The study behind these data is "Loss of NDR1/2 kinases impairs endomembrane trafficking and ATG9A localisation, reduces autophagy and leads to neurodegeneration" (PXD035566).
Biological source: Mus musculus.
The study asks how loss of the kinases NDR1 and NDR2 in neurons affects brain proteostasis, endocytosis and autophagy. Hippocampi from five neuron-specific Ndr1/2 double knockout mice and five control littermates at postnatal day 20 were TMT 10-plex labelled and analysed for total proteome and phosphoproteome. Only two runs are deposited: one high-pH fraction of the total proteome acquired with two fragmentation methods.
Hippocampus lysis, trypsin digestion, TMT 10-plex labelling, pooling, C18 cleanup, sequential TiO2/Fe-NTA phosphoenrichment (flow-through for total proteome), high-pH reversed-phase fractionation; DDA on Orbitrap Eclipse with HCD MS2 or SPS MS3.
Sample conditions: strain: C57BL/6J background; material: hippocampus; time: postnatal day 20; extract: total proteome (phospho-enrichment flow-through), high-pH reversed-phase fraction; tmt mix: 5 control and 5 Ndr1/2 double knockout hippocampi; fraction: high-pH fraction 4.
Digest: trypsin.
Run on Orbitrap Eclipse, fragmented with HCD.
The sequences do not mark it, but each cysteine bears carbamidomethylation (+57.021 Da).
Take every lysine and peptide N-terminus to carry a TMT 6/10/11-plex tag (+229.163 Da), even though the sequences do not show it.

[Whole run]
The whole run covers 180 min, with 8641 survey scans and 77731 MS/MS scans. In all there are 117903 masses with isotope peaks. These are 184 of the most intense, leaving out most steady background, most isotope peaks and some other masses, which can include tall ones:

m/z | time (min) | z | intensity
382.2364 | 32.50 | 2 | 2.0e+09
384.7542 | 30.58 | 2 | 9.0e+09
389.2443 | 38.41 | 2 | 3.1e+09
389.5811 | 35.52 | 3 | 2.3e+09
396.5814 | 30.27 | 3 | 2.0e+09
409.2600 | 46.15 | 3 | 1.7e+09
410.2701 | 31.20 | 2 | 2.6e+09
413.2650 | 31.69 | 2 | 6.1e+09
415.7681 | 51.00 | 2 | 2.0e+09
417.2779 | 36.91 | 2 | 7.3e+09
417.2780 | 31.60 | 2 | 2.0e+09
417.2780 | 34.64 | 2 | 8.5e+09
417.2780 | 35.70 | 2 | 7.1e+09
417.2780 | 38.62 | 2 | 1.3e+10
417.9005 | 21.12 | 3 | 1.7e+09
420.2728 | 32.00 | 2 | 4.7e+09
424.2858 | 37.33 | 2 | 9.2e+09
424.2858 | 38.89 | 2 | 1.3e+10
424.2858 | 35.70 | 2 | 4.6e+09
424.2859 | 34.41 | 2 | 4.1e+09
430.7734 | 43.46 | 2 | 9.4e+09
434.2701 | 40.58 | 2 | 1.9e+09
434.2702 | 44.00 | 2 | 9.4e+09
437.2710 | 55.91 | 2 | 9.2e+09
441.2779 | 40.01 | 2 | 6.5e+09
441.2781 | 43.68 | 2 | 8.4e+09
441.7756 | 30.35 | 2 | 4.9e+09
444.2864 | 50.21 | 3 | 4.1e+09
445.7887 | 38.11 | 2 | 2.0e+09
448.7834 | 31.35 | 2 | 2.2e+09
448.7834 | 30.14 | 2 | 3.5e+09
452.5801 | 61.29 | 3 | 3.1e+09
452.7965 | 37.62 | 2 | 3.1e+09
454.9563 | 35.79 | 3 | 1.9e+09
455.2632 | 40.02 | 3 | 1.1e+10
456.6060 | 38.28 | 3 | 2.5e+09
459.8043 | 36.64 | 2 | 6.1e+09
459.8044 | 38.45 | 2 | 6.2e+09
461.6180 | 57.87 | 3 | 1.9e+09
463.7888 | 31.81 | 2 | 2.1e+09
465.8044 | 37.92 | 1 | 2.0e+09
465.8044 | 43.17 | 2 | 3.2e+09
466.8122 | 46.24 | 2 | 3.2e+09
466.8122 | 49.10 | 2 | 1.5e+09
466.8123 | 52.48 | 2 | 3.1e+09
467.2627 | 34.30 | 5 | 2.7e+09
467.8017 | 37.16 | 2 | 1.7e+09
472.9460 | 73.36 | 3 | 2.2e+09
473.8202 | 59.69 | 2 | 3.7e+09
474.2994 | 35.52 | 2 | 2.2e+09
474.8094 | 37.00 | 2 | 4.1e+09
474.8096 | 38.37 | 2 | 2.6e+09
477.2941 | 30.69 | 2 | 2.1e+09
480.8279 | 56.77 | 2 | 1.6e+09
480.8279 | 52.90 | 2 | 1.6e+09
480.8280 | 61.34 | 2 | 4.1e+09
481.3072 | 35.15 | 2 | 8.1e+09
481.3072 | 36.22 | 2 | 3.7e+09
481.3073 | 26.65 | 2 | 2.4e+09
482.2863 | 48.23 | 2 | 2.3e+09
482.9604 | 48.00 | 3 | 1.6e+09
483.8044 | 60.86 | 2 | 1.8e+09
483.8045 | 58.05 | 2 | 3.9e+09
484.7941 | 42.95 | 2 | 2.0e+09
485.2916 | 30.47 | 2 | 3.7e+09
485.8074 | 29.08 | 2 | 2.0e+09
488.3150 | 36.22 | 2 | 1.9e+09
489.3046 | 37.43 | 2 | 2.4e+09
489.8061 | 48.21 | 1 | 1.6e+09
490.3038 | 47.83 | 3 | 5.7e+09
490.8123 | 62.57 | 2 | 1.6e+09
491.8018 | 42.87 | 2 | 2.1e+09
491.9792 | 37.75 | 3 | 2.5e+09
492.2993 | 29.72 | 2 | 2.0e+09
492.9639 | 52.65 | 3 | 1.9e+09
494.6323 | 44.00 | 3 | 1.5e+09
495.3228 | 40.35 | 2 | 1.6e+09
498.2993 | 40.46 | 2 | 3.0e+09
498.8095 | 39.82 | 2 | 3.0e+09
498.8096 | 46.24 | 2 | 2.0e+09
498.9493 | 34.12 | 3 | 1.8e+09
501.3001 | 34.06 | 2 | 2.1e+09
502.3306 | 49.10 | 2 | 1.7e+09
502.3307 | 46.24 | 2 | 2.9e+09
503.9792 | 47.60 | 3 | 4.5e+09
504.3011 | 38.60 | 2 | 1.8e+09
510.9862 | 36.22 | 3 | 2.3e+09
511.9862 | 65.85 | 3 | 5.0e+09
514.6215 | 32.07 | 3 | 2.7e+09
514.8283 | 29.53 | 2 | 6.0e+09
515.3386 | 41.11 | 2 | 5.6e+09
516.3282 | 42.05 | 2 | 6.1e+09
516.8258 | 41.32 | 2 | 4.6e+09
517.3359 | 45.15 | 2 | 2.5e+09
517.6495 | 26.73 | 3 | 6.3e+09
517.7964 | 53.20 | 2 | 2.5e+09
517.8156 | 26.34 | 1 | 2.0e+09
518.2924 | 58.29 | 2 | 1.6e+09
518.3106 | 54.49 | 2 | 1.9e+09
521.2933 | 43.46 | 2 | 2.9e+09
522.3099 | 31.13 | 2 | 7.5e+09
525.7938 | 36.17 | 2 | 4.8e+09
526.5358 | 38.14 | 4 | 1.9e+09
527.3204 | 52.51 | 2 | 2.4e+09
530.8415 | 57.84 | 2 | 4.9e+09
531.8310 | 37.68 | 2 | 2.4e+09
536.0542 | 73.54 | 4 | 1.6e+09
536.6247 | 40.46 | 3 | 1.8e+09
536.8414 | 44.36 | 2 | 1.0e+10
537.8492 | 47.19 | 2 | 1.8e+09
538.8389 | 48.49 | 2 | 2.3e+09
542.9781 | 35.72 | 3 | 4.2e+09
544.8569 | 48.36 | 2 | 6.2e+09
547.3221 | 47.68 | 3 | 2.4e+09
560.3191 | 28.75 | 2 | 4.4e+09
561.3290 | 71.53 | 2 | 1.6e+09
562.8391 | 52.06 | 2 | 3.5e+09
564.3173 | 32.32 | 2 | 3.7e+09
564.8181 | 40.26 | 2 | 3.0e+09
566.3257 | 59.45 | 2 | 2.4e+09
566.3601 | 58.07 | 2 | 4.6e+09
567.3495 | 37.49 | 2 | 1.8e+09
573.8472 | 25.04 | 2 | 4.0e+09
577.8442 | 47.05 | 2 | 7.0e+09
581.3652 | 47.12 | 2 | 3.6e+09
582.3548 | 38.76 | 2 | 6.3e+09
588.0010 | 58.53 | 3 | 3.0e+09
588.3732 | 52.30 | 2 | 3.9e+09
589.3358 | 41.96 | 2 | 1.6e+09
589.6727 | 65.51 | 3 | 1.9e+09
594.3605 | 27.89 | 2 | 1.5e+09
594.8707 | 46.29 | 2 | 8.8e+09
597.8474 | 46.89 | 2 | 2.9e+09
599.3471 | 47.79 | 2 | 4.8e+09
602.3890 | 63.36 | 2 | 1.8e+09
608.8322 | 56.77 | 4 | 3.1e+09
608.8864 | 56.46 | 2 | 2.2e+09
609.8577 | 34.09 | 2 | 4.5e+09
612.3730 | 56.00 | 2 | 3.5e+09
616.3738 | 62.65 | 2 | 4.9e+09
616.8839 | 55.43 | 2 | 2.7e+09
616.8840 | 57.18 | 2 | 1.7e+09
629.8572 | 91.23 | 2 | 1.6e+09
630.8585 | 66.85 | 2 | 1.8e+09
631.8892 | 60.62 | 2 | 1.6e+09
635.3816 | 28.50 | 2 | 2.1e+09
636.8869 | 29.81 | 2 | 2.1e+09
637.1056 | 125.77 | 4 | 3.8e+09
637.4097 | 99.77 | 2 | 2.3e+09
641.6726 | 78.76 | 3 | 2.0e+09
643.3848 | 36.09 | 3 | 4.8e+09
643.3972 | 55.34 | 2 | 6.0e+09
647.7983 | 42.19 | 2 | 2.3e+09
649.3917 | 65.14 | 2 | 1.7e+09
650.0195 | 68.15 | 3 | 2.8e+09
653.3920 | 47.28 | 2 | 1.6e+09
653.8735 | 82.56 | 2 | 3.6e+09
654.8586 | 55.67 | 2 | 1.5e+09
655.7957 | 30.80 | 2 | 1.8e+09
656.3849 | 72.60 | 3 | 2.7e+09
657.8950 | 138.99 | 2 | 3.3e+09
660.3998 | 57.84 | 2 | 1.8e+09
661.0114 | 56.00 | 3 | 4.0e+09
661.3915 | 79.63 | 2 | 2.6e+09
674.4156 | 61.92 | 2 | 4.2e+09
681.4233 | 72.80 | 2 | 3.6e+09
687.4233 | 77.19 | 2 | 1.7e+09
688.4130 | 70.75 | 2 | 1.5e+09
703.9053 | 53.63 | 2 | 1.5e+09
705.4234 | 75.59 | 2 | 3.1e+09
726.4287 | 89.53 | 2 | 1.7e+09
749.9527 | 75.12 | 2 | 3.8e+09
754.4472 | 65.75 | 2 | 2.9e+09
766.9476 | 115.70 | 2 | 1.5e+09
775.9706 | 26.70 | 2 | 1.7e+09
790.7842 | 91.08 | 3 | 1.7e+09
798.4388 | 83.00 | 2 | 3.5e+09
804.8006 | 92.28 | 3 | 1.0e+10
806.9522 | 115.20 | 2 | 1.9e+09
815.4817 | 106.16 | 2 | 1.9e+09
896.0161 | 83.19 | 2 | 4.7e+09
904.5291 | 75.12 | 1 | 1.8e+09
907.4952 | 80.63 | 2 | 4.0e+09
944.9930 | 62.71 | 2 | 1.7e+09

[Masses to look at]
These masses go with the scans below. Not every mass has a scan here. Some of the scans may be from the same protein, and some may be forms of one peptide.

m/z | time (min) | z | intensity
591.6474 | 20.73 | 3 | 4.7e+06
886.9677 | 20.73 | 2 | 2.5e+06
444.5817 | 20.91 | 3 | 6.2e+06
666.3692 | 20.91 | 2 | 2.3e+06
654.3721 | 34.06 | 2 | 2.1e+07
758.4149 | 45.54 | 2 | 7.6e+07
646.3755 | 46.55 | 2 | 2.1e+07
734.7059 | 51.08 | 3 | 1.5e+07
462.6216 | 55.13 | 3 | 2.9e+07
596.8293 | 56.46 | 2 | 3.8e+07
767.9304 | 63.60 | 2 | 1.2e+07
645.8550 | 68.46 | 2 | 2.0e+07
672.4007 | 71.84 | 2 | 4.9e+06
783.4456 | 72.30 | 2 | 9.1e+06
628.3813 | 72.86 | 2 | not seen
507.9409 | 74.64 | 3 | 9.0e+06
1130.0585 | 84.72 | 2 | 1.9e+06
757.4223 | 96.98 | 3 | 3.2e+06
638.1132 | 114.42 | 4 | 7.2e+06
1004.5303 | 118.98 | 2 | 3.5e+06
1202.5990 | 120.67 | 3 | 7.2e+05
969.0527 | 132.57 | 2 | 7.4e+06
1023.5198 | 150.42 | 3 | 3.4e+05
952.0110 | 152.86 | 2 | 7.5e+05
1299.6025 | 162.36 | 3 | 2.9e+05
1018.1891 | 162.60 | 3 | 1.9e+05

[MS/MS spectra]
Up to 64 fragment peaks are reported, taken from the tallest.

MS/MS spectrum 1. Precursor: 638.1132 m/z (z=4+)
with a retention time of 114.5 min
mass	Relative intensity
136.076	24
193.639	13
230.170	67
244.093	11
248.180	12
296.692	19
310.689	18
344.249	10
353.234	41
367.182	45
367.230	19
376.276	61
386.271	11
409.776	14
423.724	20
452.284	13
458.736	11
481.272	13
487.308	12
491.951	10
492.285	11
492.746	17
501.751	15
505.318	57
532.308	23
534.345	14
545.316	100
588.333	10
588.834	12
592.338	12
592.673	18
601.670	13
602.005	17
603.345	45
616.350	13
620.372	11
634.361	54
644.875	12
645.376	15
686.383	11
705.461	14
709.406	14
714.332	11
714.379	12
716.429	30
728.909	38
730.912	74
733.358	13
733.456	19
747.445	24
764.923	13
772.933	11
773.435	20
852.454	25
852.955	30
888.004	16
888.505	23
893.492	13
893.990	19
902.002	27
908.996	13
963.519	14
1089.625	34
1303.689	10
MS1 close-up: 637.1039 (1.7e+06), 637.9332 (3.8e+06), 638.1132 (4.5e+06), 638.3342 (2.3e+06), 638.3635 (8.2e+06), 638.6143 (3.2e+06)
Rank 1: RYAIIGADLRDLSELEEK
Chance of being right: 0.99
From: Leucine carboxyl methyltransferase 1 (Lcmt1, A2RTH5)
Peaks accounted for: immonium Y = 136.08 | b1++ = 193.64 | tag ion = 230.17 | GAD internal = 244.09 | b3++ = 310.69 | b4++ = 367.23 | y1 = 376.28 | b1 = 386.27 | b6++ = 452.28 | y2-H2O = 487.31 | b11+++ = 491.95 | b11+++ iso1 = 492.29 | y2 = 505.32 | b2-NH3 = 532.31 | b8++ = 545.32 | b14+++ = 601.67 | b14+++ iso1 = 602.01 | b3-NH3 = 603.35 | y3-H2O = 616.35 | b3 = 620.37 | y3 = 634.36 | a4 = 705.46 | b4-NH3 = 716.43 | b11-NH3++ = 728.91 | y10++ = 730.91 | b4 = 733.46 | y4 = 747.45 | y13++ = 852.45 | y13++ iso1 = 852.96 | b14-NH3++ = 893.49 | b14-NH3++ iso1 = 893.99 | b14++ = 902.00 | y14++ = 909.00 | y6 = 963.52 | b8 = 1089.63

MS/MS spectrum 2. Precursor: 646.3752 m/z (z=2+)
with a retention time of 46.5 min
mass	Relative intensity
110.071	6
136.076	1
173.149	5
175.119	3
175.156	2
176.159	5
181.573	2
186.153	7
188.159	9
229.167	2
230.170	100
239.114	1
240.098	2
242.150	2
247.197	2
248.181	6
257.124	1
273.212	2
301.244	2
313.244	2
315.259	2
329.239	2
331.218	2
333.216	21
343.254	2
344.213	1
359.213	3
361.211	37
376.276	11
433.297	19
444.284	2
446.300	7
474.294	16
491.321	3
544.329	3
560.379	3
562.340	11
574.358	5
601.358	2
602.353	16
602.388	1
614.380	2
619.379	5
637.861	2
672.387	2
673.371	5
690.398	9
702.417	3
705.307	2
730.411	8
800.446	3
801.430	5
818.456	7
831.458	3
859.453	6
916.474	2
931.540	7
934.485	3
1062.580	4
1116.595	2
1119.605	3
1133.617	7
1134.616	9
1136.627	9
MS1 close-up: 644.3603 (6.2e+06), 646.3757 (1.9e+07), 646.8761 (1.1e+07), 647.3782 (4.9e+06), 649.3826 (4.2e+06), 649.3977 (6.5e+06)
Rank 1: MLQQEGK
Chance of being right: 0.99
From: Pyrroline-5-carboxylate reductase 3 (Pycr3, Q9DCC4)
Peaks accounted for: tag ion = 230.17 | LQ internal = 242.15 | QQ internal = 257.12 | a1 = 333.22 | b1 = 361.21 | y1 = 376.28 | y2 = 433.30 | a2 = 446.30 | b2 = 474.29 | y3-H2O = 544.33 | y3 = 562.34 | a3 = 574.36 | b3 = 602.35 | prec-NH3++ = 637.86 | y4-H2O = 672.39 | y4-NH3 = 673.37 | y4 = 690.40 | a4 = 702.42 | b4 = 730.41 | y5-H2O = 800.45 | y5-NH3 = 801.43 | y5 = 818.46 | a5 = 831.46 | b5 = 859.45 | b6 = 916.47 | y6 = 931.54

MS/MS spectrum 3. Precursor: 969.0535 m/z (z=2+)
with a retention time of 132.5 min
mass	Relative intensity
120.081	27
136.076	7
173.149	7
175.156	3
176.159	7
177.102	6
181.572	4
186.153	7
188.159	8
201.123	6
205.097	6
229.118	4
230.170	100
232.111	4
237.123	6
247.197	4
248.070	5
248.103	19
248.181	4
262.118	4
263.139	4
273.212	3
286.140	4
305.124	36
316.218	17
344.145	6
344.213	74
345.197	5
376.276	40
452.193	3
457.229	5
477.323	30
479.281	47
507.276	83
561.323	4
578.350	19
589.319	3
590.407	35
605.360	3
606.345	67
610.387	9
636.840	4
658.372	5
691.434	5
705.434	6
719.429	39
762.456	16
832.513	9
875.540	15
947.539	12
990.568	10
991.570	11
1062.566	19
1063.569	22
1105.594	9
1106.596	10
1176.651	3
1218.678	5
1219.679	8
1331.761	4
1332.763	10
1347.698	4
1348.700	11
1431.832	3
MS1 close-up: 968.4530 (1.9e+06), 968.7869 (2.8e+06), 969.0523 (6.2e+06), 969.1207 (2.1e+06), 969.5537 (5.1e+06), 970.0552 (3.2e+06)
Rank 1: NYVLIDDIGDITK
Chance of being right: 0.99
From: Protein piccolo (Pclo, Q9QYX7)
Peaks accounted for: immonium Y = 136.08 | ID-CO internal = 201.12 | ID internal = 229.12 | tag ion = 230.17 | YV internal = 263.14 | DIG internal = 286.14 | a1 = 316.22 | IDD internal = 344.15 | b1 = 344.21 | y1 = 376.28 | LIDD internal = 457.23 | y2 = 477.32 | a2 = 479.28 | b2 = 507.28 | a3 = 578.35 | b3-NH3 = 589.32 | y3 = 590.41 | b3 = 606.35 | a4 = 691.43 | y4 = 705.43 | b4 = 719.43 | y5 = 762.46 | b5 = 832.51 | y6 = 875.54 | b6 = 947.54 | y7 = 990.57 | y7 iso1 = 991.57 | b7 = 1062.57 | b7 iso1 = 1063.57 | y8 = 1105.59 | y8 iso1 = 1106.60 | y9 = 1218.68 | y10 = 1331.76 | b10 = 1347.70

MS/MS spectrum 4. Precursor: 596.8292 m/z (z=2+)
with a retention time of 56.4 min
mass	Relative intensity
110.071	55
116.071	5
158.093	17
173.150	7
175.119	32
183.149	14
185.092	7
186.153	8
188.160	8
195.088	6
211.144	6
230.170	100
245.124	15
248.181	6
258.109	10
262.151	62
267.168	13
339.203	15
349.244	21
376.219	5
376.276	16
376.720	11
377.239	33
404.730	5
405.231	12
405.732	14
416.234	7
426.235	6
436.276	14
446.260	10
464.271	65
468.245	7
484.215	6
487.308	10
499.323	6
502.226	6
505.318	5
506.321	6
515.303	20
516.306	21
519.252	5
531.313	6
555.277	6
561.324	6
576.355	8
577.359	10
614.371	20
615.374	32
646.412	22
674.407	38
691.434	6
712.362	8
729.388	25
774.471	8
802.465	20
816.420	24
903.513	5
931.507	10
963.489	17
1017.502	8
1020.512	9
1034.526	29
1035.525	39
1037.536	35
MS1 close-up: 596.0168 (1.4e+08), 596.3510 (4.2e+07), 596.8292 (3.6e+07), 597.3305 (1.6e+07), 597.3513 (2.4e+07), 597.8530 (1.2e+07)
Rank 1: FSPIQESR
Chance of being right: 0.99
From: Protein piccolo (Pclo, Q9QYX7)
Peaks accounted for: y1-NH3 = 158.09 | y1 = 175.12 | tag ion = 230.17 | y2-NH3 = 245.12 | y2 = 262.15 | PIQ internal = 339.20 | a1 = 349.24 | b1 = 377.24 | SPIQ internal = 426.24 | a2 = 436.28 | b2-H2O = 446.26 | b2 = 464.27 | PIQE internal = 468.25 | y4-NH3 = 502.23 | y4 = 519.25 | PIQES internal = 555.28 | b3 = 561.32 | a4 = 646.41 | b4 = 674.41 | y6-NH3 = 712.36 | y6 = 729.39 | a5 = 774.47 | b5 = 802.47 | y7 = 816.42 | a6 = 903.51 | b6 = 931.51

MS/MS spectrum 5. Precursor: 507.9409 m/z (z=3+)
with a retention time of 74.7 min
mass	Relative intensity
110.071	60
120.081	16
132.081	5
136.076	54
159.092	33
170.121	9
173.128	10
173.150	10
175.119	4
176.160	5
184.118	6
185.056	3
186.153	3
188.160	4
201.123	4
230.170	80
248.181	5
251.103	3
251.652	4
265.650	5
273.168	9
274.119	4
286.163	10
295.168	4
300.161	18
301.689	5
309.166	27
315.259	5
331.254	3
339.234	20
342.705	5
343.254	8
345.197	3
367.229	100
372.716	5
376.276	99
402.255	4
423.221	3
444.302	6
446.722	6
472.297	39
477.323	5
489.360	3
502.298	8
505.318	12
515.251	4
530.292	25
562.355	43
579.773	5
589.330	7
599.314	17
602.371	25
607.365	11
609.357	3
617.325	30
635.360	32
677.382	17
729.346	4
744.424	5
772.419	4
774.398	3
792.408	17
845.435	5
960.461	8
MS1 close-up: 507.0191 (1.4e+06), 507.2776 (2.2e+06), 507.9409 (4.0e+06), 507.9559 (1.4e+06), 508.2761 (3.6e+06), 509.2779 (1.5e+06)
Rank 1: HYSLDDWK
Chance of being right: 0.99
From: GMP reductase 1 (Gmpr, Q9DCZ1)
Peaks accounted for: immonium H = 110.07 | immonium Y = 136.08 | immonium W = 159.09 | SL-CO internal = 173.13 | b1++ = 184.12 | SL internal = 201.12 | tag ion = 230.17 | YS internal = 251.10 | b2++ = 265.65 | y2-NH3++ = 273.17 | b3-H2O++ = 300.16 | b3++ = 309.17 | a1 = 339.23 | b1 = 367.23 | y1 = 376.28 | b5++ = 423.22 | a2 = 502.30 | b2 = 530.29 | y2 = 562.36 | a3 = 589.33 | b3-H2O = 599.31 | b3 = 617.33 | y3 = 677.38 | y4-H2O = 774.40 | y4 = 792.41 | b5 = 845.44 | b6 = 960.46

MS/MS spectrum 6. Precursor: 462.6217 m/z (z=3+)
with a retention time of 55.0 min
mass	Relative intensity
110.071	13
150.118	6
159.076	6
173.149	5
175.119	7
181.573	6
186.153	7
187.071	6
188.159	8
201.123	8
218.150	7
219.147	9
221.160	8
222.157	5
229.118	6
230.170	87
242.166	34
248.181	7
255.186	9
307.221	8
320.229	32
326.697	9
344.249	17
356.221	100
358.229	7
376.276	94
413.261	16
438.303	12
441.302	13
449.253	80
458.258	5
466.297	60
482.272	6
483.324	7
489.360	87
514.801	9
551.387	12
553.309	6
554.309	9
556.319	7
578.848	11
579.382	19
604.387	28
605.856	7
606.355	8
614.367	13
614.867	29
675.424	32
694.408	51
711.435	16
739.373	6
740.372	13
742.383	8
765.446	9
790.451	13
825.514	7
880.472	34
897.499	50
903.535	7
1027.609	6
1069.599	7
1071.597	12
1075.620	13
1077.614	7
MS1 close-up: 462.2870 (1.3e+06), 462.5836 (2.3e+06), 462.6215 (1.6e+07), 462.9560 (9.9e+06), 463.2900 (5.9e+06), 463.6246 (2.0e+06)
Rank 1: PRIDADLK
Chance of being right: 0.99
From: GMP reductase 1 (Gmpr, Q9DCZ1)
Peaks accounted for: DA-CO internal = 159.08 | DA internal = 187.07 | ID-CO internal = 201.12 | ID internal = 229.12 | tag ion = 230.17 | b2++ = 242.17 | b4++ = 356.22 | y1 = 376.28 | b6++ = 449.25 | b2-NH3 = 466.30 | b2 = 483.32 | y2 = 489.36 | b3-NH3 = 579.38 | y3 = 604.39 | y4 = 675.42 | b4-NH3 = 694.41 | b4 = 711.44 | b5-NH3 = 765.45 | y5 = 790.45 | b6-NH3 = 880.47 | b6 = 897.50 | y6 = 903.54

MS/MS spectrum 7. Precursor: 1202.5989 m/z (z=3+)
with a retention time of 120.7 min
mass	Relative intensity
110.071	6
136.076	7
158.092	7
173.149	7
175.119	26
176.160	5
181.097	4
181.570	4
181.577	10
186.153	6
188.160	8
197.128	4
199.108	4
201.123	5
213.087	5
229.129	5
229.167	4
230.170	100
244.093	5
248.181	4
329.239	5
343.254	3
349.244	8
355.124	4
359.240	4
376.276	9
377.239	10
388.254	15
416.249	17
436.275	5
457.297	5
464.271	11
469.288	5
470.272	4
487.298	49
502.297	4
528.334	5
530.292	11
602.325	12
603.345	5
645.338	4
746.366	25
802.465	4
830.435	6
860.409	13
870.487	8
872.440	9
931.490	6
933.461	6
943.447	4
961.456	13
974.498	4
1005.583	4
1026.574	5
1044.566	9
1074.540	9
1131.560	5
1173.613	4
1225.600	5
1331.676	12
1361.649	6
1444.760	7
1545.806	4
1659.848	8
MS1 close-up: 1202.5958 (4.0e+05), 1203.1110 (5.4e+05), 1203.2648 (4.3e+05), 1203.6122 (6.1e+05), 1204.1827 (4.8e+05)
Relative to scan 4, the neutral mass is about 2413.13 Da heavier. Recurring here: scan 4's b1, b2, b5 and y1.
Rank 1: FSPIQESRDLEPDYPTYLSSSTSSIGGISSR
Chance of being right: 0.90
From: Protein piccolo (Pclo, Q9QYX7)
Peaks accounted for: immonium Y = 136.08 | y1-NH3 = 158.09 | y1 = 175.12 | tag ion = 230.17 | a1 = 349.24 | b1 = 377.24 | a2 = 436.28 | b2 = 464.27 | b9++ = 645.34 | b5 = 802.47 | b13++ = 872.44 | y13 = 1225.60
Looks chimeric with: WNTDNTLGTEITVEDQLAR, 2+, precursor 1203.11. Ions: y3 = 359.24 | y4 = 487.30 | b2 = 530.29 | y5 = 602.33 | b4 = 746.37 | y7 = 830.44 | b5 = 860.41 | b6 = 961.46 | y9 = 1044.57 | b7 = 1074.54 | b8 = 1131.56 | y10 = 1173.61 | y12 = 1331.68 | b10 = 1361.65 | y13 = 1444.76 | y14 = 1545.81 | y15 = 1659.85

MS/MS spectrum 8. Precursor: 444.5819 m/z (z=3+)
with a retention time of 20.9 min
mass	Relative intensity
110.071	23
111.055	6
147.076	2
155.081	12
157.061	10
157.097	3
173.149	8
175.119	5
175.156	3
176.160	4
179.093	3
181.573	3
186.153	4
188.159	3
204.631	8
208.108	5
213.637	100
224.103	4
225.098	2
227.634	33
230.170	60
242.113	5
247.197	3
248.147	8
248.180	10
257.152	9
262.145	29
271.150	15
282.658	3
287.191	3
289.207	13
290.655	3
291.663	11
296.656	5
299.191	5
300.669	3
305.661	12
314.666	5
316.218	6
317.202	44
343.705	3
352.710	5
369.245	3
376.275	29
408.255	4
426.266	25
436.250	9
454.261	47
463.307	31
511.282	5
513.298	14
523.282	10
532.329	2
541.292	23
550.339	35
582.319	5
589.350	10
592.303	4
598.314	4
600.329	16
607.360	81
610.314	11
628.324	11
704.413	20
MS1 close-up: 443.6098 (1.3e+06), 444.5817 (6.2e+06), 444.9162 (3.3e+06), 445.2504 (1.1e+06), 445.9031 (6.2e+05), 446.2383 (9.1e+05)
Rank 1: SHSSPGSSK
Chance of being right: 0.99
From: Protein piccolo (Pclo, Q9QYX7)
Peaks accounted for: immonium H = 110.07 | PG internal = 155.08 | SPG-H2O internal = 224.10 | HS internal = 225.10 | b2++ = 227.63 | tag ion = 230.17 | SPG internal = 242.11 | b3-H2O++ = 262.15 | b3++ = 271.15 | a1 = 289.21 | b4-H2O++ = 305.66 | b4++ = 314.67 | b1 = 317.20 | y5-H2O++ = 343.71 | y5++ = 352.71 | y1 = 376.28 | a2 = 426.27 | b2-H2O = 436.25 | b2 = 454.26 | y2 = 463.31 | a3 = 513.30 | b3-H2O = 523.28 | y3-H2O = 532.33 | b3 = 541.29 | y3 = 550.34 | y4-H2O = 589.35 | a4 = 600.33 | y4 = 607.36 | b4-H2O = 610.31 | b4 = 628.32 | y5 = 704.41

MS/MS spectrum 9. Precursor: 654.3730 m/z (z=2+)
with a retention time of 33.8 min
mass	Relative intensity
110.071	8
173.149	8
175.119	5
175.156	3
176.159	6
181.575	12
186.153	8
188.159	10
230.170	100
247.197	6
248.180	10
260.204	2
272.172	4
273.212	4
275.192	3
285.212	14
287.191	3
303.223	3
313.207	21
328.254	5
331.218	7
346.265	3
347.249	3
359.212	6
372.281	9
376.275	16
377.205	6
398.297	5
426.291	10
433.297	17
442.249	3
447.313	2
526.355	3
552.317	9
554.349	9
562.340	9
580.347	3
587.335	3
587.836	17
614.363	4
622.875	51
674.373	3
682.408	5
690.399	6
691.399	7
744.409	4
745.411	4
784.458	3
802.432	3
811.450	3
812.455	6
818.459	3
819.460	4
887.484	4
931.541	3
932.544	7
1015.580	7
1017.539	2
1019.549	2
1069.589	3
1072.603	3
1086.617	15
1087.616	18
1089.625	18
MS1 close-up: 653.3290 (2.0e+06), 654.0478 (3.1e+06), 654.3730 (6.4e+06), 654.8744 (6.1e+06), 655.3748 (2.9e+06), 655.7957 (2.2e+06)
Against scan 2, this peptide measures about 16.00 Da heavier. Recurring here: that scan's y1, y2, y3, y4, y5 and y6. Shifted by that mass: scan 2's b1 to 377.21.
Rank 1: M(ox)LQQEGK
Chance of being right: 0.90
From: Pyrroline-5-carboxylate reductase 3 (Pycr3, Q9DCC4)
Peaks accounted for: tag ion = 230.17 | y1 = 376.28 | b1 = 377.21 | b2-CH4SO = 426.29 | y2 = 433.30 | b3-CH4SO = 554.35 | y3 = 562.34 | b4-CH4SO = 682.41 | y4 = 690.40 | b5-CH4SO = 811.45 | y5 = 818.46 | y6 = 931.54

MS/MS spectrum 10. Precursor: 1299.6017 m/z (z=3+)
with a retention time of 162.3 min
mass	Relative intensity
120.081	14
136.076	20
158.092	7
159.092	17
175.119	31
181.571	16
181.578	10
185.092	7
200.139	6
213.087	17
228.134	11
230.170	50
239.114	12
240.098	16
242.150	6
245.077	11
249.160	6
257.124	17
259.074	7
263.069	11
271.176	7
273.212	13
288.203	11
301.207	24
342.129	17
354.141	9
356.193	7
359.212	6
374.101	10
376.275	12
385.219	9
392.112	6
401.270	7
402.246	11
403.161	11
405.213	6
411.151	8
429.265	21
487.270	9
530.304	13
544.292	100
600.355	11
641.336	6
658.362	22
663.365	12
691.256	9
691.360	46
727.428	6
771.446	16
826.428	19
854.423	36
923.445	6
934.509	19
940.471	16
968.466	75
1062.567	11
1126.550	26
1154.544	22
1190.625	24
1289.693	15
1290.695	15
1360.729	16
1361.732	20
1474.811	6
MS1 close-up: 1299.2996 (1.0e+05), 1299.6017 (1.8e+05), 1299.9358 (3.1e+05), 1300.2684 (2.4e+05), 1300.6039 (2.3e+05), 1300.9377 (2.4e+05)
Rank 1: AQDFYNWPDESFDEM(ox)DSTLAVQQYIQQNIR
Chance of being right: 0.99
From: MOB-like protein phocein (Mob4, Q6PEB6)
Peaks accounted for: immonium F = 120.08 | immonium Y = 136.08 | y1-NH3 = 158.09 | immonium W = 159.09 | y1 = 175.12 | PD-CO internal = 185.09 | VQ-CO internal = 200.14 | PD internal = 213.09 | VQ internal = 228.13 | tag ion = 230.17 | IQ internal = 242.15 | DE internal = 245.08 | QQ internal = 257.12 | M(ox)D internal = 263.07 | y2-NH3 = 271.18 | a1 = 273.21 | y2 = 288.20 | b1 = 301.21 | PDE internal = 342.13 | VQQ internal = 356.19 | DEM(ox)-H2O internal = 374.10 | y3-NH3 = 385.22 | DEM(ox) internal = 392.11 | a2 = 401.27 | y3 = 402.25 | QYI internal = 405.21 | b2 = 429.27 | y4 = 530.30 | b3 = 544.29 | y5-NH3 = 641.34 | y5 = 658.36 | a4 = 663.37 | PDESFD internal = 691.26 | b4 = 691.36 | y6 = 771.45 | a5 = 826.43 | b5 = 854.42 | y7 = 934.51 | a6 = 940.47 | b6 = 968.47 | y8 = 1062.57 | a7 = 1126.55 | b7 = 1154.54 | y9 = 1190.63 | y10 = 1289.69 | y10 iso1 = 1290.70 | y11 = 1360.73 | y11 iso1 = 1361.73

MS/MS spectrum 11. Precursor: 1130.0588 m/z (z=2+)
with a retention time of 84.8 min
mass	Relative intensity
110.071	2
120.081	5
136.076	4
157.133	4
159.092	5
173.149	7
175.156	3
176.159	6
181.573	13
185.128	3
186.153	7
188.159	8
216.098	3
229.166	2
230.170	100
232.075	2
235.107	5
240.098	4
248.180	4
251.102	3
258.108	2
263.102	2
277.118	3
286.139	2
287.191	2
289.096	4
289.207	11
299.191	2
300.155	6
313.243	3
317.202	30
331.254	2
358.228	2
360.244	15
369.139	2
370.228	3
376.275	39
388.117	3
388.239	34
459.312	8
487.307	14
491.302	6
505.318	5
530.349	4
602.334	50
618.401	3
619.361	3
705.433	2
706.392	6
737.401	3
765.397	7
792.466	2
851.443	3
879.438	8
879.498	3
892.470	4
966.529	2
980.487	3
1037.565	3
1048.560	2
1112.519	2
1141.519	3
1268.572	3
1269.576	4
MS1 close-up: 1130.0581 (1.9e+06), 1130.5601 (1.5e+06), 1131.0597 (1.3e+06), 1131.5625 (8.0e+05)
Rank 1: SAVDYNTCAGVWSQDK
Chance of being right: 0.99
From: YTH domain-containing family protein 2 (Ythdf2, Q91YT7)
Peaks accounted for: immonium Y = 136.08 | immonium W = 159.09 | NT internal = 216.10 | tag ion = 230.17 | CA internal = 232.08 | AVD internal = 286.14 | CAG internal = 289.10 | a1 = 289.21 | b1 = 317.20 | a2 = 360.24 | b2-H2O = 370.23 | y1 = 376.28 | b2 = 388.24 | a3 = 459.31 | b3 = 487.31 | y2 = 491.30 | b4 = 602.33 | y3 = 619.36 | y4 = 706.39 | a5 = 737.40 | b5 = 765.40 | a6 = 851.44 | b6 = 879.44 | y5 = 892.47 | b7 = 980.49 | y7 = 1048.56 | b10 = 1268.57 | b10 iso1 = 1269.58

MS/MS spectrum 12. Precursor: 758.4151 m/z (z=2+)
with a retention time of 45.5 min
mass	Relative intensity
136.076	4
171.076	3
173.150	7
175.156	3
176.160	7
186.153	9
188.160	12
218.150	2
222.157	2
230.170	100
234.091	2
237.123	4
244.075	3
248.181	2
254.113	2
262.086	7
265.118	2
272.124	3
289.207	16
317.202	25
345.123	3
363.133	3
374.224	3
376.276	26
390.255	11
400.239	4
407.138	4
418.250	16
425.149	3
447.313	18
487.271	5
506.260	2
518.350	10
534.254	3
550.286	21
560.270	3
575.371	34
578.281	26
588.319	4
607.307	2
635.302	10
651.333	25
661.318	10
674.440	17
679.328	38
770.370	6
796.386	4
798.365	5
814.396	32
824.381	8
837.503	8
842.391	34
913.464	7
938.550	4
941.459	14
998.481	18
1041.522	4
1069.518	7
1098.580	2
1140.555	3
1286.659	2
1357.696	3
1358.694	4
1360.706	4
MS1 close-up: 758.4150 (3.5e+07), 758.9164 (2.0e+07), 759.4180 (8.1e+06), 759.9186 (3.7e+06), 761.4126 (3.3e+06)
Rank 1: STCTYVGAAK
Chance of being right: 0.99
From: GMP reductase 1 (Gmpr, Q9DCZ1) (or a close relative)
Peaks accounted for: immonium Y = 136.08 | tag ion = 230.17 | TC-CO internal = 234.09 | TY-CO internal = 237.12 | TC-H2O internal = 244.08 | TC internal = 262.09 | TY internal = 265.12 | a1 = 289.21 | b1 = 317.20 | TCT-H2O internal = 345.12 | TCT internal = 363.13 | y1 = 376.28 | a2 = 390.26 | b2-H2O = 400.24 | CTY-H2O internal = 407.14 | b2 = 418.25 | CTY internal = 425.15 | y2 = 447.31 | y3 = 518.35 | a3 = 550.29 | b3-H2O = 560.27 | y4 = 575.37 | b3 = 578.28 | a4 = 651.33 | b4-H2O = 661.32 | y5 = 674.44 | b4 = 679.33 | a5 = 814.40 | b5-H2O = 824.38 | y6 = 837.50 | b5 = 842.39 | a6 = 913.46 | y7 = 938.55 | b6 = 941.46 | b7 = 998.48 | a8 = 1041.52 | b8 = 1069.52 | y8 = 1098.58 | b9 = 1140.56

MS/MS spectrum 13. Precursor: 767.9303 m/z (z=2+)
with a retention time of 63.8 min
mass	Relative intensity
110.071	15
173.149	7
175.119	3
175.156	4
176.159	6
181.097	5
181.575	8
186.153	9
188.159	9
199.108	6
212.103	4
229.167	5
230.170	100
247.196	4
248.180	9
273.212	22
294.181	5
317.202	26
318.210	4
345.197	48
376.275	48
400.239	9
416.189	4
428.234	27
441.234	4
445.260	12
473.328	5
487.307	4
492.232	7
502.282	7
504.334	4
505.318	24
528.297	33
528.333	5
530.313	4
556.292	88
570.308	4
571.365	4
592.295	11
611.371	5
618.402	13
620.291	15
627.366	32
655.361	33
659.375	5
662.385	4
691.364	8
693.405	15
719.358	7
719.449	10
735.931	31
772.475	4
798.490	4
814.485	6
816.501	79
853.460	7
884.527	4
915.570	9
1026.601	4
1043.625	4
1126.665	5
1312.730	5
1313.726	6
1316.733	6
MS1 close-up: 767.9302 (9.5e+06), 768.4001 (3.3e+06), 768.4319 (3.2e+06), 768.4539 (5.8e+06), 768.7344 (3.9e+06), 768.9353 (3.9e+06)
Rank 1: DM(ox)QVPTIEK
Chance of being right: 0.99
From: Protein piccolo (Pclo, Q9QYX7)
Peaks accounted for: tag ion = 230.17 | a1 = 317.20 | b1 = 345.20 | y1 = 376.28 | y5-NH3++ = 400.24 | b2-CH4SO = 428.23 | PTIE internal = 441.23 | y2-H2O = 487.31 | b2 = 492.23 | y2 = 505.32 | b3-CH4SO = 556.29 | a3 = 592.30 | y3 = 618.40 | b3 = 620.29 | b4-CH4SO = 655.36 | a4 = 691.36 | b4 = 719.36 | y4 = 719.45 | prec-CH4SO++ = 735.93 | y5-H2O = 798.49 | y5 = 816.50 | b6-CH4SO = 853.46 | y6 = 915.57 | y7-NH3 = 1026.60 | y7 = 1043.63 | y8-CH4SO = 1126.67

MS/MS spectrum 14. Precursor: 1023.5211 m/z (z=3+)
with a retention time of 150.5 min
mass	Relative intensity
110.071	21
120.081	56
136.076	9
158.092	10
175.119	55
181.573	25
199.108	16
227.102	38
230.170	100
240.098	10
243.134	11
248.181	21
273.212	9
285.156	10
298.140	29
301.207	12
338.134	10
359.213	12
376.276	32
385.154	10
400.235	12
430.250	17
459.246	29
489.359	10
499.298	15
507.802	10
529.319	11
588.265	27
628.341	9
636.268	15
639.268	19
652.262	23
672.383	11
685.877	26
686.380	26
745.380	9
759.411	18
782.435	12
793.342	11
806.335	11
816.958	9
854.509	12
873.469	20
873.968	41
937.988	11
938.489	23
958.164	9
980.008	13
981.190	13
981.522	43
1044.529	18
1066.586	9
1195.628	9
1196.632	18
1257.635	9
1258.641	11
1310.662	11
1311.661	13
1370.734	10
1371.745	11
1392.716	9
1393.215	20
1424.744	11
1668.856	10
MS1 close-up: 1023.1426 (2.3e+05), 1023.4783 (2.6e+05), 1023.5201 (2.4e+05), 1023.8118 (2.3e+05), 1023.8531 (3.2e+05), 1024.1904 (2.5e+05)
Rank 1: AEVNRIESLEFLDEM(ox)ELLEQLM(ox)R
Chance of being right: 0.90
From: Leucine carboxyl methyltransferase 1 (Lcmt1, A2RTH5)
Peaks accounted for: immonium F = 120.08 | y1-NH3 = 158.09 | y1 = 175.12 | tag ion = 230.17 | a1 = 273.21 | b1 = 301.21 | b5++ = 400.24 | b2 = 430.25 | y4-CH4SO = 499.30 | b3 = 529.32 | y5-CH4SO = 628.34 | b10++ = 685.88 | b10++ iso1 = 686.38 | b11++ = 759.41 | b5-NH3 = 782.44 | y7-CH4SO = 854.51 | b13++ = 873.47 | b13++ iso1 = 873.97 | b14++ = 937.99 | b14++ iso1 = 938.49

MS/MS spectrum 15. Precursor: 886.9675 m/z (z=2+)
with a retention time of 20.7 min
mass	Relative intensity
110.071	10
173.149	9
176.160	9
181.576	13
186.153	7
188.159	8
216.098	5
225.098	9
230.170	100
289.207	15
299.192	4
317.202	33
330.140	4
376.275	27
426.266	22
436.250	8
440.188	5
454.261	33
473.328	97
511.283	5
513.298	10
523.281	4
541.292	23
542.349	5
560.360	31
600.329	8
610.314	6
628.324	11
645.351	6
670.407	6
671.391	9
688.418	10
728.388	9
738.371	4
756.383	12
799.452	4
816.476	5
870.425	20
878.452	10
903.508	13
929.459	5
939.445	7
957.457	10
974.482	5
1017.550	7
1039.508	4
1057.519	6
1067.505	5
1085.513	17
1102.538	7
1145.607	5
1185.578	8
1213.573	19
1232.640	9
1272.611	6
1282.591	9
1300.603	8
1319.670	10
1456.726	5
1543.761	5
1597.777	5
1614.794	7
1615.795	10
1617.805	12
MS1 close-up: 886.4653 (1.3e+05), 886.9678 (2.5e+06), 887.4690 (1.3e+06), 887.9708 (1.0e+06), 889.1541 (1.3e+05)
Rank 1: SHSSQNSQQSPK
Chance of being right: 0.99
From: Protein piccolo (Pclo, Q9QYX7)
Peaks accounted for: immonium H = 110.07 | SQ internal = 216.10 | HS internal = 225.10 | tag ion = 230.17 | a1 = 289.21 | b1 = 317.20 | SQN internal = 330.14 | y1 = 376.28 | a2 = 426.27 | b2-H2O = 436.25 | HSSQ internal = 440.19 | b2 = 454.26 | y2 = 473.33 | a3 = 513.30 | b3-H2O = 523.28 | b3 = 541.29 | y3-H2O = 542.35 | y3 = 560.36 | a4 = 600.33 | b4-H2O = 610.31 | b4 = 628.32 | y4-H2O = 670.41 | y4-NH3 = 671.39 | y4 = 688.42 | a5 = 728.39 | b5-H2O = 738.37 | b5 = 756.38 | y5-NH3 = 799.45 | y5 = 816.48 | b6 = 870.43 | prec-NH3++ = 878.45 | y6 = 903.51 | a7 = 929.46 | b7-H2O = 939.45 | b7 = 957.46 | y7 = 1017.55 | a8 = 1057.52 | b8-H2O = 1067.51 | b8 = 1085.51 | y8 = 1145.61 | a9 = 1185.58 | b9 = 1213.57 | y9 = 1232.64 | a10 = 1272.61 | b10-H2O = 1282.59 | b10 = 1300.60 | y10 = 1319.67 | y11 = 1456.73

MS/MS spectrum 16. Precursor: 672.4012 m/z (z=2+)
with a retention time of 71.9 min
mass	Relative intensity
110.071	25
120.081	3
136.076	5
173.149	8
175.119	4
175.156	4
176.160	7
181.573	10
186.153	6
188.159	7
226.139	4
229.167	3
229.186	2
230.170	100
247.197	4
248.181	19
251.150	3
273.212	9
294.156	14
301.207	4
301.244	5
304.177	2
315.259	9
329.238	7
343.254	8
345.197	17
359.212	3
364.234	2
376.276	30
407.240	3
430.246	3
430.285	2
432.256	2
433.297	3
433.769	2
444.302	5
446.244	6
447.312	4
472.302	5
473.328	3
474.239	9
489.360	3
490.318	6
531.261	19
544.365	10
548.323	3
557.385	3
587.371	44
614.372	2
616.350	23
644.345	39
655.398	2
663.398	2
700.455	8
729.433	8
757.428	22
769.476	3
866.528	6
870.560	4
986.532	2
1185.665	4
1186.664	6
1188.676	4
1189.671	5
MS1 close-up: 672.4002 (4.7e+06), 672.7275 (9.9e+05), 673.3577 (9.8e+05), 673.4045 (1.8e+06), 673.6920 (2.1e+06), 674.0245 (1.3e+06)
Rank 1: DEGLLPNK
Chance of being right: 0.99
From: Leucine carboxyl methyltransferase 1 (Lcmt1, A2RTH5)
Peaks accounted for: tag ion = 230.17 | b1 = 345.20 | y1 = 376.28 | a2 = 446.24 | b2 = 474.24 | y2 = 490.32 | b3 = 531.26 | y3 = 587.37 | a4 = 616.35 | b4 = 644.35 | prec-H2O++ = 663.40 | y4 = 700.46 | a5 = 729.43 | b5 = 757.43 | y6 = 870.56

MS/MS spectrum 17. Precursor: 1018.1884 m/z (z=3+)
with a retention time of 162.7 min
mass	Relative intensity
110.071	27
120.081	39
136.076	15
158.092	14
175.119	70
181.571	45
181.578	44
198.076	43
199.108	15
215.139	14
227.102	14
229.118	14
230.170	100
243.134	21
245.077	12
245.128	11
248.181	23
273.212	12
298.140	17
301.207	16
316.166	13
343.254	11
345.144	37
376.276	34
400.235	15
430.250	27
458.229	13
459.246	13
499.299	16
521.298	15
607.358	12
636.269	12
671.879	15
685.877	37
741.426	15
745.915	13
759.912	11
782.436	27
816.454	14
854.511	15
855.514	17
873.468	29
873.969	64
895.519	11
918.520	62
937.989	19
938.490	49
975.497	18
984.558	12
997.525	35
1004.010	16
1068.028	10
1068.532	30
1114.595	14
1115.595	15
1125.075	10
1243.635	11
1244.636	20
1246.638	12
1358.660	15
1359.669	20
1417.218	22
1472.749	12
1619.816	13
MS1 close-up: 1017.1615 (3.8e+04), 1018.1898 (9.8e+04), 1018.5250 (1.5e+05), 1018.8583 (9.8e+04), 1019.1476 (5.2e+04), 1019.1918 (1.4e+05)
Compared with scan 14, the neutral mass is about 16.00 Da lighter. The peaks in common include scan 14's b1, b2, b5++, b10++, b13++, b14++ and y1.
Rank 1: AEVNRIESLEFLDEMELLEQLM(ox)R
Chance of being right: 0.85
Could also be: another sequence or form (0.15)
From: Leucine carboxyl methyltransferase 1 (Lcmt1, A2RTH5)
Peaks accounted for: immonium F = 120.08 | y1-NH3 = 158.09 | y1 = 175.12 | tag ion = 230.17 | a1 = 273.21 | b1 = 301.21 | b5++ = 400.24 | b2 = 430.25 | y4-CH4SO = 499.30 | b7++ = 521.30 | b10++ = 685.88 | y6-CH4SO = 741.43 | b5-NH3 = 782.44 | y7-CH4SO = 854.51 | b13++ = 873.47 | b6-NH3 = 895.52 | b14++ = 937.99 | b16++ = 1068.03 | y9-CH4SO = 1114.60 | y9-CH4SO iso1 = 1115.60 | y10-CH4SO = 1243.64 | y11-CH4SO = 1358.66 | y11-CH4SO iso1 = 1359.67

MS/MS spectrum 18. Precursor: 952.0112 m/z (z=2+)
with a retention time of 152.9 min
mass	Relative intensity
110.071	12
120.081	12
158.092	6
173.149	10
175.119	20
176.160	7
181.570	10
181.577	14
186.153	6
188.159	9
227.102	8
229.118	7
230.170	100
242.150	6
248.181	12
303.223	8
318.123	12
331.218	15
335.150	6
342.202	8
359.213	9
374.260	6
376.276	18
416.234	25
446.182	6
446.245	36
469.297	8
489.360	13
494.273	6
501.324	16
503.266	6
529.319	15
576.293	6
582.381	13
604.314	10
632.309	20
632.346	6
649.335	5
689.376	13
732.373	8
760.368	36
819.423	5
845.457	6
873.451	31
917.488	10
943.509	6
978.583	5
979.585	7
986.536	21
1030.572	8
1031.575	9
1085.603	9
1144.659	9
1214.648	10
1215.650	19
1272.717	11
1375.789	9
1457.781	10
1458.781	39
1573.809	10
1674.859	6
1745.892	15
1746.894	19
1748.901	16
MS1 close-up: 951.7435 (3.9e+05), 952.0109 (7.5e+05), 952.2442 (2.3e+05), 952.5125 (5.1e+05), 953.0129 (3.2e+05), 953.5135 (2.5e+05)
Rank 1: TDGEQLIVEILQCR
Chance of being right: 0.99
From: Protein piccolo (Pclo, Q9QYX7)
Peaks accounted for: y1-NH3 = 158.09 | y1 = 175.12 | tag ion = 230.17 | a1 = 303.22 | y2-NH3 = 318.12 | b1 = 331.22 | y2 = 335.15 | IVE internal = 342.20 | y3-NH3 = 446.18 | b2 = 446.25 | b3 = 503.27 | y4 = 576.29 | a4 = 604.31 | b4 = 632.31 | y5 = 689.38 | a5 = 732.37 | b5 = 760.37 | a6 = 845.46 | b6 = 873.45 | y7 = 917.49 | b7 = 986.54 | y8 = 1030.57 | y8 iso1 = 1031.58 | b8 = 1085.60 | b9 = 1214.65 | y12 = 1457.78

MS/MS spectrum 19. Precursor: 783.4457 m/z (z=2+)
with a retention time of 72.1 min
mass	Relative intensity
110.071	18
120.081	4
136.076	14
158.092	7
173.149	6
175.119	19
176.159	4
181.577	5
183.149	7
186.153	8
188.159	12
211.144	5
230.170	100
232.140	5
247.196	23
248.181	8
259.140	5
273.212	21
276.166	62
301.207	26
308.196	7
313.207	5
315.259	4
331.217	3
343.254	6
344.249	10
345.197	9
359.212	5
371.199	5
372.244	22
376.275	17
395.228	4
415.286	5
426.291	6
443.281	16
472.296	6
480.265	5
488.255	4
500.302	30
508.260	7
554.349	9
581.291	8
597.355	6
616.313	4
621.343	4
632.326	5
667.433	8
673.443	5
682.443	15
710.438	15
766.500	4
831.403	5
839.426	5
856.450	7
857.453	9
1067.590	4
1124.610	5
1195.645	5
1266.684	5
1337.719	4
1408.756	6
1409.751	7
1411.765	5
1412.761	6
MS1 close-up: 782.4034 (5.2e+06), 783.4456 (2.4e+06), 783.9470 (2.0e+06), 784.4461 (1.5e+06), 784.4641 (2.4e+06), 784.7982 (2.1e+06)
Rank 1: AAAGPLPPISADTR
Chance of being right: 0.99
From: Protein piccolo (Pclo, Q9QYX7)
Peaks accounted for: y1-NH3 = 158.09 | y1 = 175.12 | tag ion = 230.17 | y2-NH3 = 259.14 | a1 = 273.21 | y2 = 276.17 | b1 = 301.21 | PLP internal = 308.20 | a2 = 344.25 | y7-H2O++ = 371.20 | b2 = 372.24 | PPIS internal = 395.23 | a3 = 415.29 | b3 = 443.28 | b4 = 500.30 | PPISAD internal = 581.29 | b5 = 597.36 | a6 = 682.44 | b6 = 710.44 | y8-NH3 = 839.43 | y8 = 856.45

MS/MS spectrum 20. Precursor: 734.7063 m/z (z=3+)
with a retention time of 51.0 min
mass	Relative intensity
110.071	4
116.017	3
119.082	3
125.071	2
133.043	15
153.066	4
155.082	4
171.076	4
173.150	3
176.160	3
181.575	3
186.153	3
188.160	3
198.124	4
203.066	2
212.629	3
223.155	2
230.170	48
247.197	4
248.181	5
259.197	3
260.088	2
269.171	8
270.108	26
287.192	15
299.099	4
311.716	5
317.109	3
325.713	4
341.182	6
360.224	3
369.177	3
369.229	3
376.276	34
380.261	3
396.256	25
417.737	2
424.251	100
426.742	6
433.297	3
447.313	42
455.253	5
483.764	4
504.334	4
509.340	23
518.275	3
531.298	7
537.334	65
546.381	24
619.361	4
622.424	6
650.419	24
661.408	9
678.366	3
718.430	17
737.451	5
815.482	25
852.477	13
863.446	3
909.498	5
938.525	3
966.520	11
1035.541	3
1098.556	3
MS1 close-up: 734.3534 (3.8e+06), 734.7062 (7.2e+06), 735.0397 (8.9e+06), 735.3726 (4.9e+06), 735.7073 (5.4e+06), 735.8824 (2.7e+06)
Rank 1: GHIISDGGCTCPGDVAK
Chance of being right: 0.99
From: GMP reductase 1 (Gmpr, Q9DCZ1)
Peaks accounted for: immonium H = 110.07 | immonium C(cam) = 133.04 | PG internal = 155.08 | SD internal = 203.07 | b2++ = 212.63 | tag ion = 230.17 | a1 = 259.20 | SDG internal = 260.09 | b3++ = 269.17 | PGD internal = 270.11 | b1 = 287.19 | SDGG internal = 317.11 | b4++ = 325.71 | b5-H2O++ = 360.22 | PGDV internal = 369.18 | b5++ = 369.23 | y1 = 376.28 | a2 = 396.26 | b6-H2O++ = 417.74 | b2 = 424.25 | b6++ = 426.74 | y2 = 447.31 | b7++ = 455.25 | b8++ = 483.76 | a3 = 509.34 | b3 = 537.33 | y3 = 546.38 | a4 = 622.42 | b4 = 650.42 | y4 = 661.41 | y5 = 718.43 | b5 = 737.45 | y6 = 815.48 | b6 = 852.48 | b7 = 909.50 | a8 = 938.53 | b8 = 966.52

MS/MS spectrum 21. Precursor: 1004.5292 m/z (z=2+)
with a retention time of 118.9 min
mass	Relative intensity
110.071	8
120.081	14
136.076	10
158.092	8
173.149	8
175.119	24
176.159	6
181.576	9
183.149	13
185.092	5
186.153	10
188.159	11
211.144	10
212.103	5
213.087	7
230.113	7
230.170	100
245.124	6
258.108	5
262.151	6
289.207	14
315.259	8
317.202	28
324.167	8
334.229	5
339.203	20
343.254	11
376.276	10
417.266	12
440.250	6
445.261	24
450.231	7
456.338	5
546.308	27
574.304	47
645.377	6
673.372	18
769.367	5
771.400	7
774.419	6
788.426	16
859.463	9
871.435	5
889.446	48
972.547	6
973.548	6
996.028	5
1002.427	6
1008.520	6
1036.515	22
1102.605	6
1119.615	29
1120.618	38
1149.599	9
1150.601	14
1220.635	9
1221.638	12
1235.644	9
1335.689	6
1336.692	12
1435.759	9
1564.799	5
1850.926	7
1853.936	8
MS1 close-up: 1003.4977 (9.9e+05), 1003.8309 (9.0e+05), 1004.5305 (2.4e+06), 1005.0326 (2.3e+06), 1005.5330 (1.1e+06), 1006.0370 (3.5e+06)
Rank 1: SQEVTDFLAPLQTSSR
Chance of being right: 0.99
From: Protein piccolo (Pclo, Q9QYX7)
Peaks accounted for: immonium F = 120.08 | y1-NH3 = 158.09 | y1 = 175.12 | PL-CO internal = 183.15 | PL internal = 211.14 | QT-H2O internal = 212.10 | QT internal = 230.11 | tag ion = 230.17 | y2-NH3 = 245.12 | QE internal = 258.11 | y2 = 262.15 | a1 = 289.21 | b1 = 317.20 | PLQ internal = 339.20 | a2 = 417.27 | PLQT internal = 440.25 | b2 = 445.26 | y4 = 450.23 | a3 = 546.31 | b3 = 574.30 | a4 = 645.38 | b4 = 673.37 | y7-NH3 = 771.40 | b5 = 774.42 | y7 = 788.43 | y8 = 859.46 | b6-H2O = 871.44 | b6 = 889.45 | y9 = 972.55 | y9 iso1 = 973.55 | a7 = 1008.52 | b7 = 1036.52 | y10 = 1119.62 | y10 iso1 = 1120.62 | b8 = 1149.60 | b9 = 1220.64 | b9 iso1 = 1221.64 | y12 = 1335.69

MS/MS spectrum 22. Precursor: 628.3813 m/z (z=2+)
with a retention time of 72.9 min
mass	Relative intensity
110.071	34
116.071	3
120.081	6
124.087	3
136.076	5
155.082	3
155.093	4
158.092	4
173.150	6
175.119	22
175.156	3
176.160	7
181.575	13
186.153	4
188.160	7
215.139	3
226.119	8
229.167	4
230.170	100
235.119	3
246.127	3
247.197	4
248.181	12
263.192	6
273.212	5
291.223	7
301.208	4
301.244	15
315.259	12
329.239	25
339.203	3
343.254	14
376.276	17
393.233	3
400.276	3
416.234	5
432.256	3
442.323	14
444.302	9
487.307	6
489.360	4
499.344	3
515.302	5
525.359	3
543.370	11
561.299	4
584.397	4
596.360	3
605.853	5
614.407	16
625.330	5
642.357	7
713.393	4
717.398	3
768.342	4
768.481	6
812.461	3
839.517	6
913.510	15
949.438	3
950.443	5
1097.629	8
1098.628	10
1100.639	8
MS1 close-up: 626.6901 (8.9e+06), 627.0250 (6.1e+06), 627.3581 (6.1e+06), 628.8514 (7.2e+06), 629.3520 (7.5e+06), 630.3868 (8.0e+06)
Rank 1: ITVAPGALER
Chance of being right: 0.99
From: Host cell factor 1 (Hcfc1, Q61191)
Peaks accounted for: y1-NH3 = 158.09 | y1 = 175.12 | APG internal = 226.12 | tag ion = 230.17 | a1 = 315.26 | PGAL internal = 339.20 | b1 = 343.25 | b2 = 444.30 | b3-H2O = 525.36 | b3 = 543.37 | b4 = 614.41 | y6-NH3 = 625.33 | y6 = 642.36 | y7 = 713.39 | b6 = 768.48 | y8 = 812.46 | b7 = 839.52 | y9 = 913.51

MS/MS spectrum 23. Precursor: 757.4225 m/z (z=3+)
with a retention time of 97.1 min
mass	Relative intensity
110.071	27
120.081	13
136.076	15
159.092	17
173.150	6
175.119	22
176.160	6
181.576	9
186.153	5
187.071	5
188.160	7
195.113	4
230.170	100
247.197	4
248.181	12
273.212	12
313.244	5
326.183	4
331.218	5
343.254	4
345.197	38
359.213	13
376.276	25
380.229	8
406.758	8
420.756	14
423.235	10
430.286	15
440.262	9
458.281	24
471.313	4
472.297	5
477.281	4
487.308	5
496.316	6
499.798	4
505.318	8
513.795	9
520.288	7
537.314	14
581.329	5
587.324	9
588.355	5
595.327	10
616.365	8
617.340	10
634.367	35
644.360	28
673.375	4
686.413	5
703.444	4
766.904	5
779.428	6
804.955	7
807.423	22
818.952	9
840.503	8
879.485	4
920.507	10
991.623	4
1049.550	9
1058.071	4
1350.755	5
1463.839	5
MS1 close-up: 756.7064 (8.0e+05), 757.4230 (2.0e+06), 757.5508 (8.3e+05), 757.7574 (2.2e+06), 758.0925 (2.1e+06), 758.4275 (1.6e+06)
Rank 1: DLWYLETEKPPPPAR
Chance of being right: 0.99
From: Host cell factor 1 (Hcfc1, Q61191)
Peaks accounted for: immonium Y = 136.08 | immonium W = 159.09 | y1 = 175.12 | PP internal = 195.11 | tag ion = 230.17 | y3-NH3 = 326.18 | b1 = 345.20 | y4-NH3 = 423.24 | a2 = 430.29 | y4 = 440.26 | b2 = 458.28 | EK internal = 487.31 | y7++ = 496.32 | y5-NH3 = 520.29 | y5 = 537.31 | TEK internal = 588.36 | a3 = 616.37 | y6-NH3 = 617.34 | y6 = 634.37 | b3 = 644.36 | a4 = 779.43 | y12-H2O++ = 804.96 | b4 = 807.42 | b9++ = 818.95 | b5 = 920.51 | y7 = 991.62 | b6 = 1049.55 | y10 = 1350.76 | y11 = 1463.84

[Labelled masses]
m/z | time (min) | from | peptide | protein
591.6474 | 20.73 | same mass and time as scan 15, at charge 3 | SHSSQNSQQSPK | Pclo
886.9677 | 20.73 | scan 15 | SHSSQNSQQSPK | Pclo
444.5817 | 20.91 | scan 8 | SHSSPGSSK | Pclo
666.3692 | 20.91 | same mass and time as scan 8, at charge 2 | SHSSPGSSK | Pclo
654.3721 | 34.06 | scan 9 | M(ox)LQQEGK | Pycr3
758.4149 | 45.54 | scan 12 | STCTYVGAAK | Gmpr (or a close relative)
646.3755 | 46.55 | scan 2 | MLQQEGK | Pycr3
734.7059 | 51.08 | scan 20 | GHIISDGGCTCPGDVAK | Gmpr
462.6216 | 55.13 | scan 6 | PRIDADLK | Gmpr
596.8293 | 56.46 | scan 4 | FSPIQESR | Pclo
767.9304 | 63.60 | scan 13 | DM(ox)QVPTIEK | Pclo
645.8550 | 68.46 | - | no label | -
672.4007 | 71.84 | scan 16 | DEGLLPNK | Lcmt1
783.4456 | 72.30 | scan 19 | AAAGPLPPISADTR | Pclo
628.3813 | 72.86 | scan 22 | ITVAPGALER | Hcfc1
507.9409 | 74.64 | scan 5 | HYSLDDWK | Gmpr
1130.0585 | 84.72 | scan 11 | SAVDYNTCAGVWSQDK | Ythdf2
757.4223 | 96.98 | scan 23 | DLWYLETEKPPPPAR | Hcfc1
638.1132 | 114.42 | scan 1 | RYAIIGADLRDLSELEEK | Lcmt1
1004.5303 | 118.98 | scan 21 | SQEVTDFLAPLQTSSR | Pclo
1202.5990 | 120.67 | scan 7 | FSPIQESRDLEPDYPTYLSSSTSSIGGISSR | Pclo
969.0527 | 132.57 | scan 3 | NYVLIDDIGDITK | Pclo
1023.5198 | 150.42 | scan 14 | AEVNRIESLEFLDEM(ox)ELLEQLM(ox)R | Lcmt1
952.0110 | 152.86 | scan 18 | TDGEQLIVEILQCR | Pclo
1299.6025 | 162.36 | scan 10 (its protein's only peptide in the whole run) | AQDFYNWPDESFDEM(ox)DSTLAVQQYIQQNIR | Mob4 (rests on one peptide)
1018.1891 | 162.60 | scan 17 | AEVNRIESLEFLDEMELLEQLM(ox)R | Lcmt1

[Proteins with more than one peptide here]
- Scans 1, 14, 16 and 17: 3 peptides of Leucine carboxyl methyltransferase 1 (Lcmt1, A2RTH5). These scans cover residues 108-115, 162-179 and 289-311 of its 332 residues.
- Scans 3, 4, 7, 8, 13, 15, 18, 19 and 21: 9 peptides of Protein piccolo (Pclo, Q9QYX7). These scans cover residues 3973-3985, 4016-4031, 4131-4161, 4304-4317, 4765-4776, 4794-4811 and 4947-4960 of its 5068 residues.
- Scans 5, 6, 12 and 20: 4 peptides of GMP reductase 1 (Gmpr, Q9DCZ1). These scans cover residues 2-9, 79-86, 214-230 and 314-323 of its 345 residues. 1 of the peptides could also come from a close relative.
- Scans 22 and 23: 2 peptides of Host cell factor 1 (Hcfc1, Q61191). These scans cover residues 355-369 and 1147-1156 of its 2045 residues.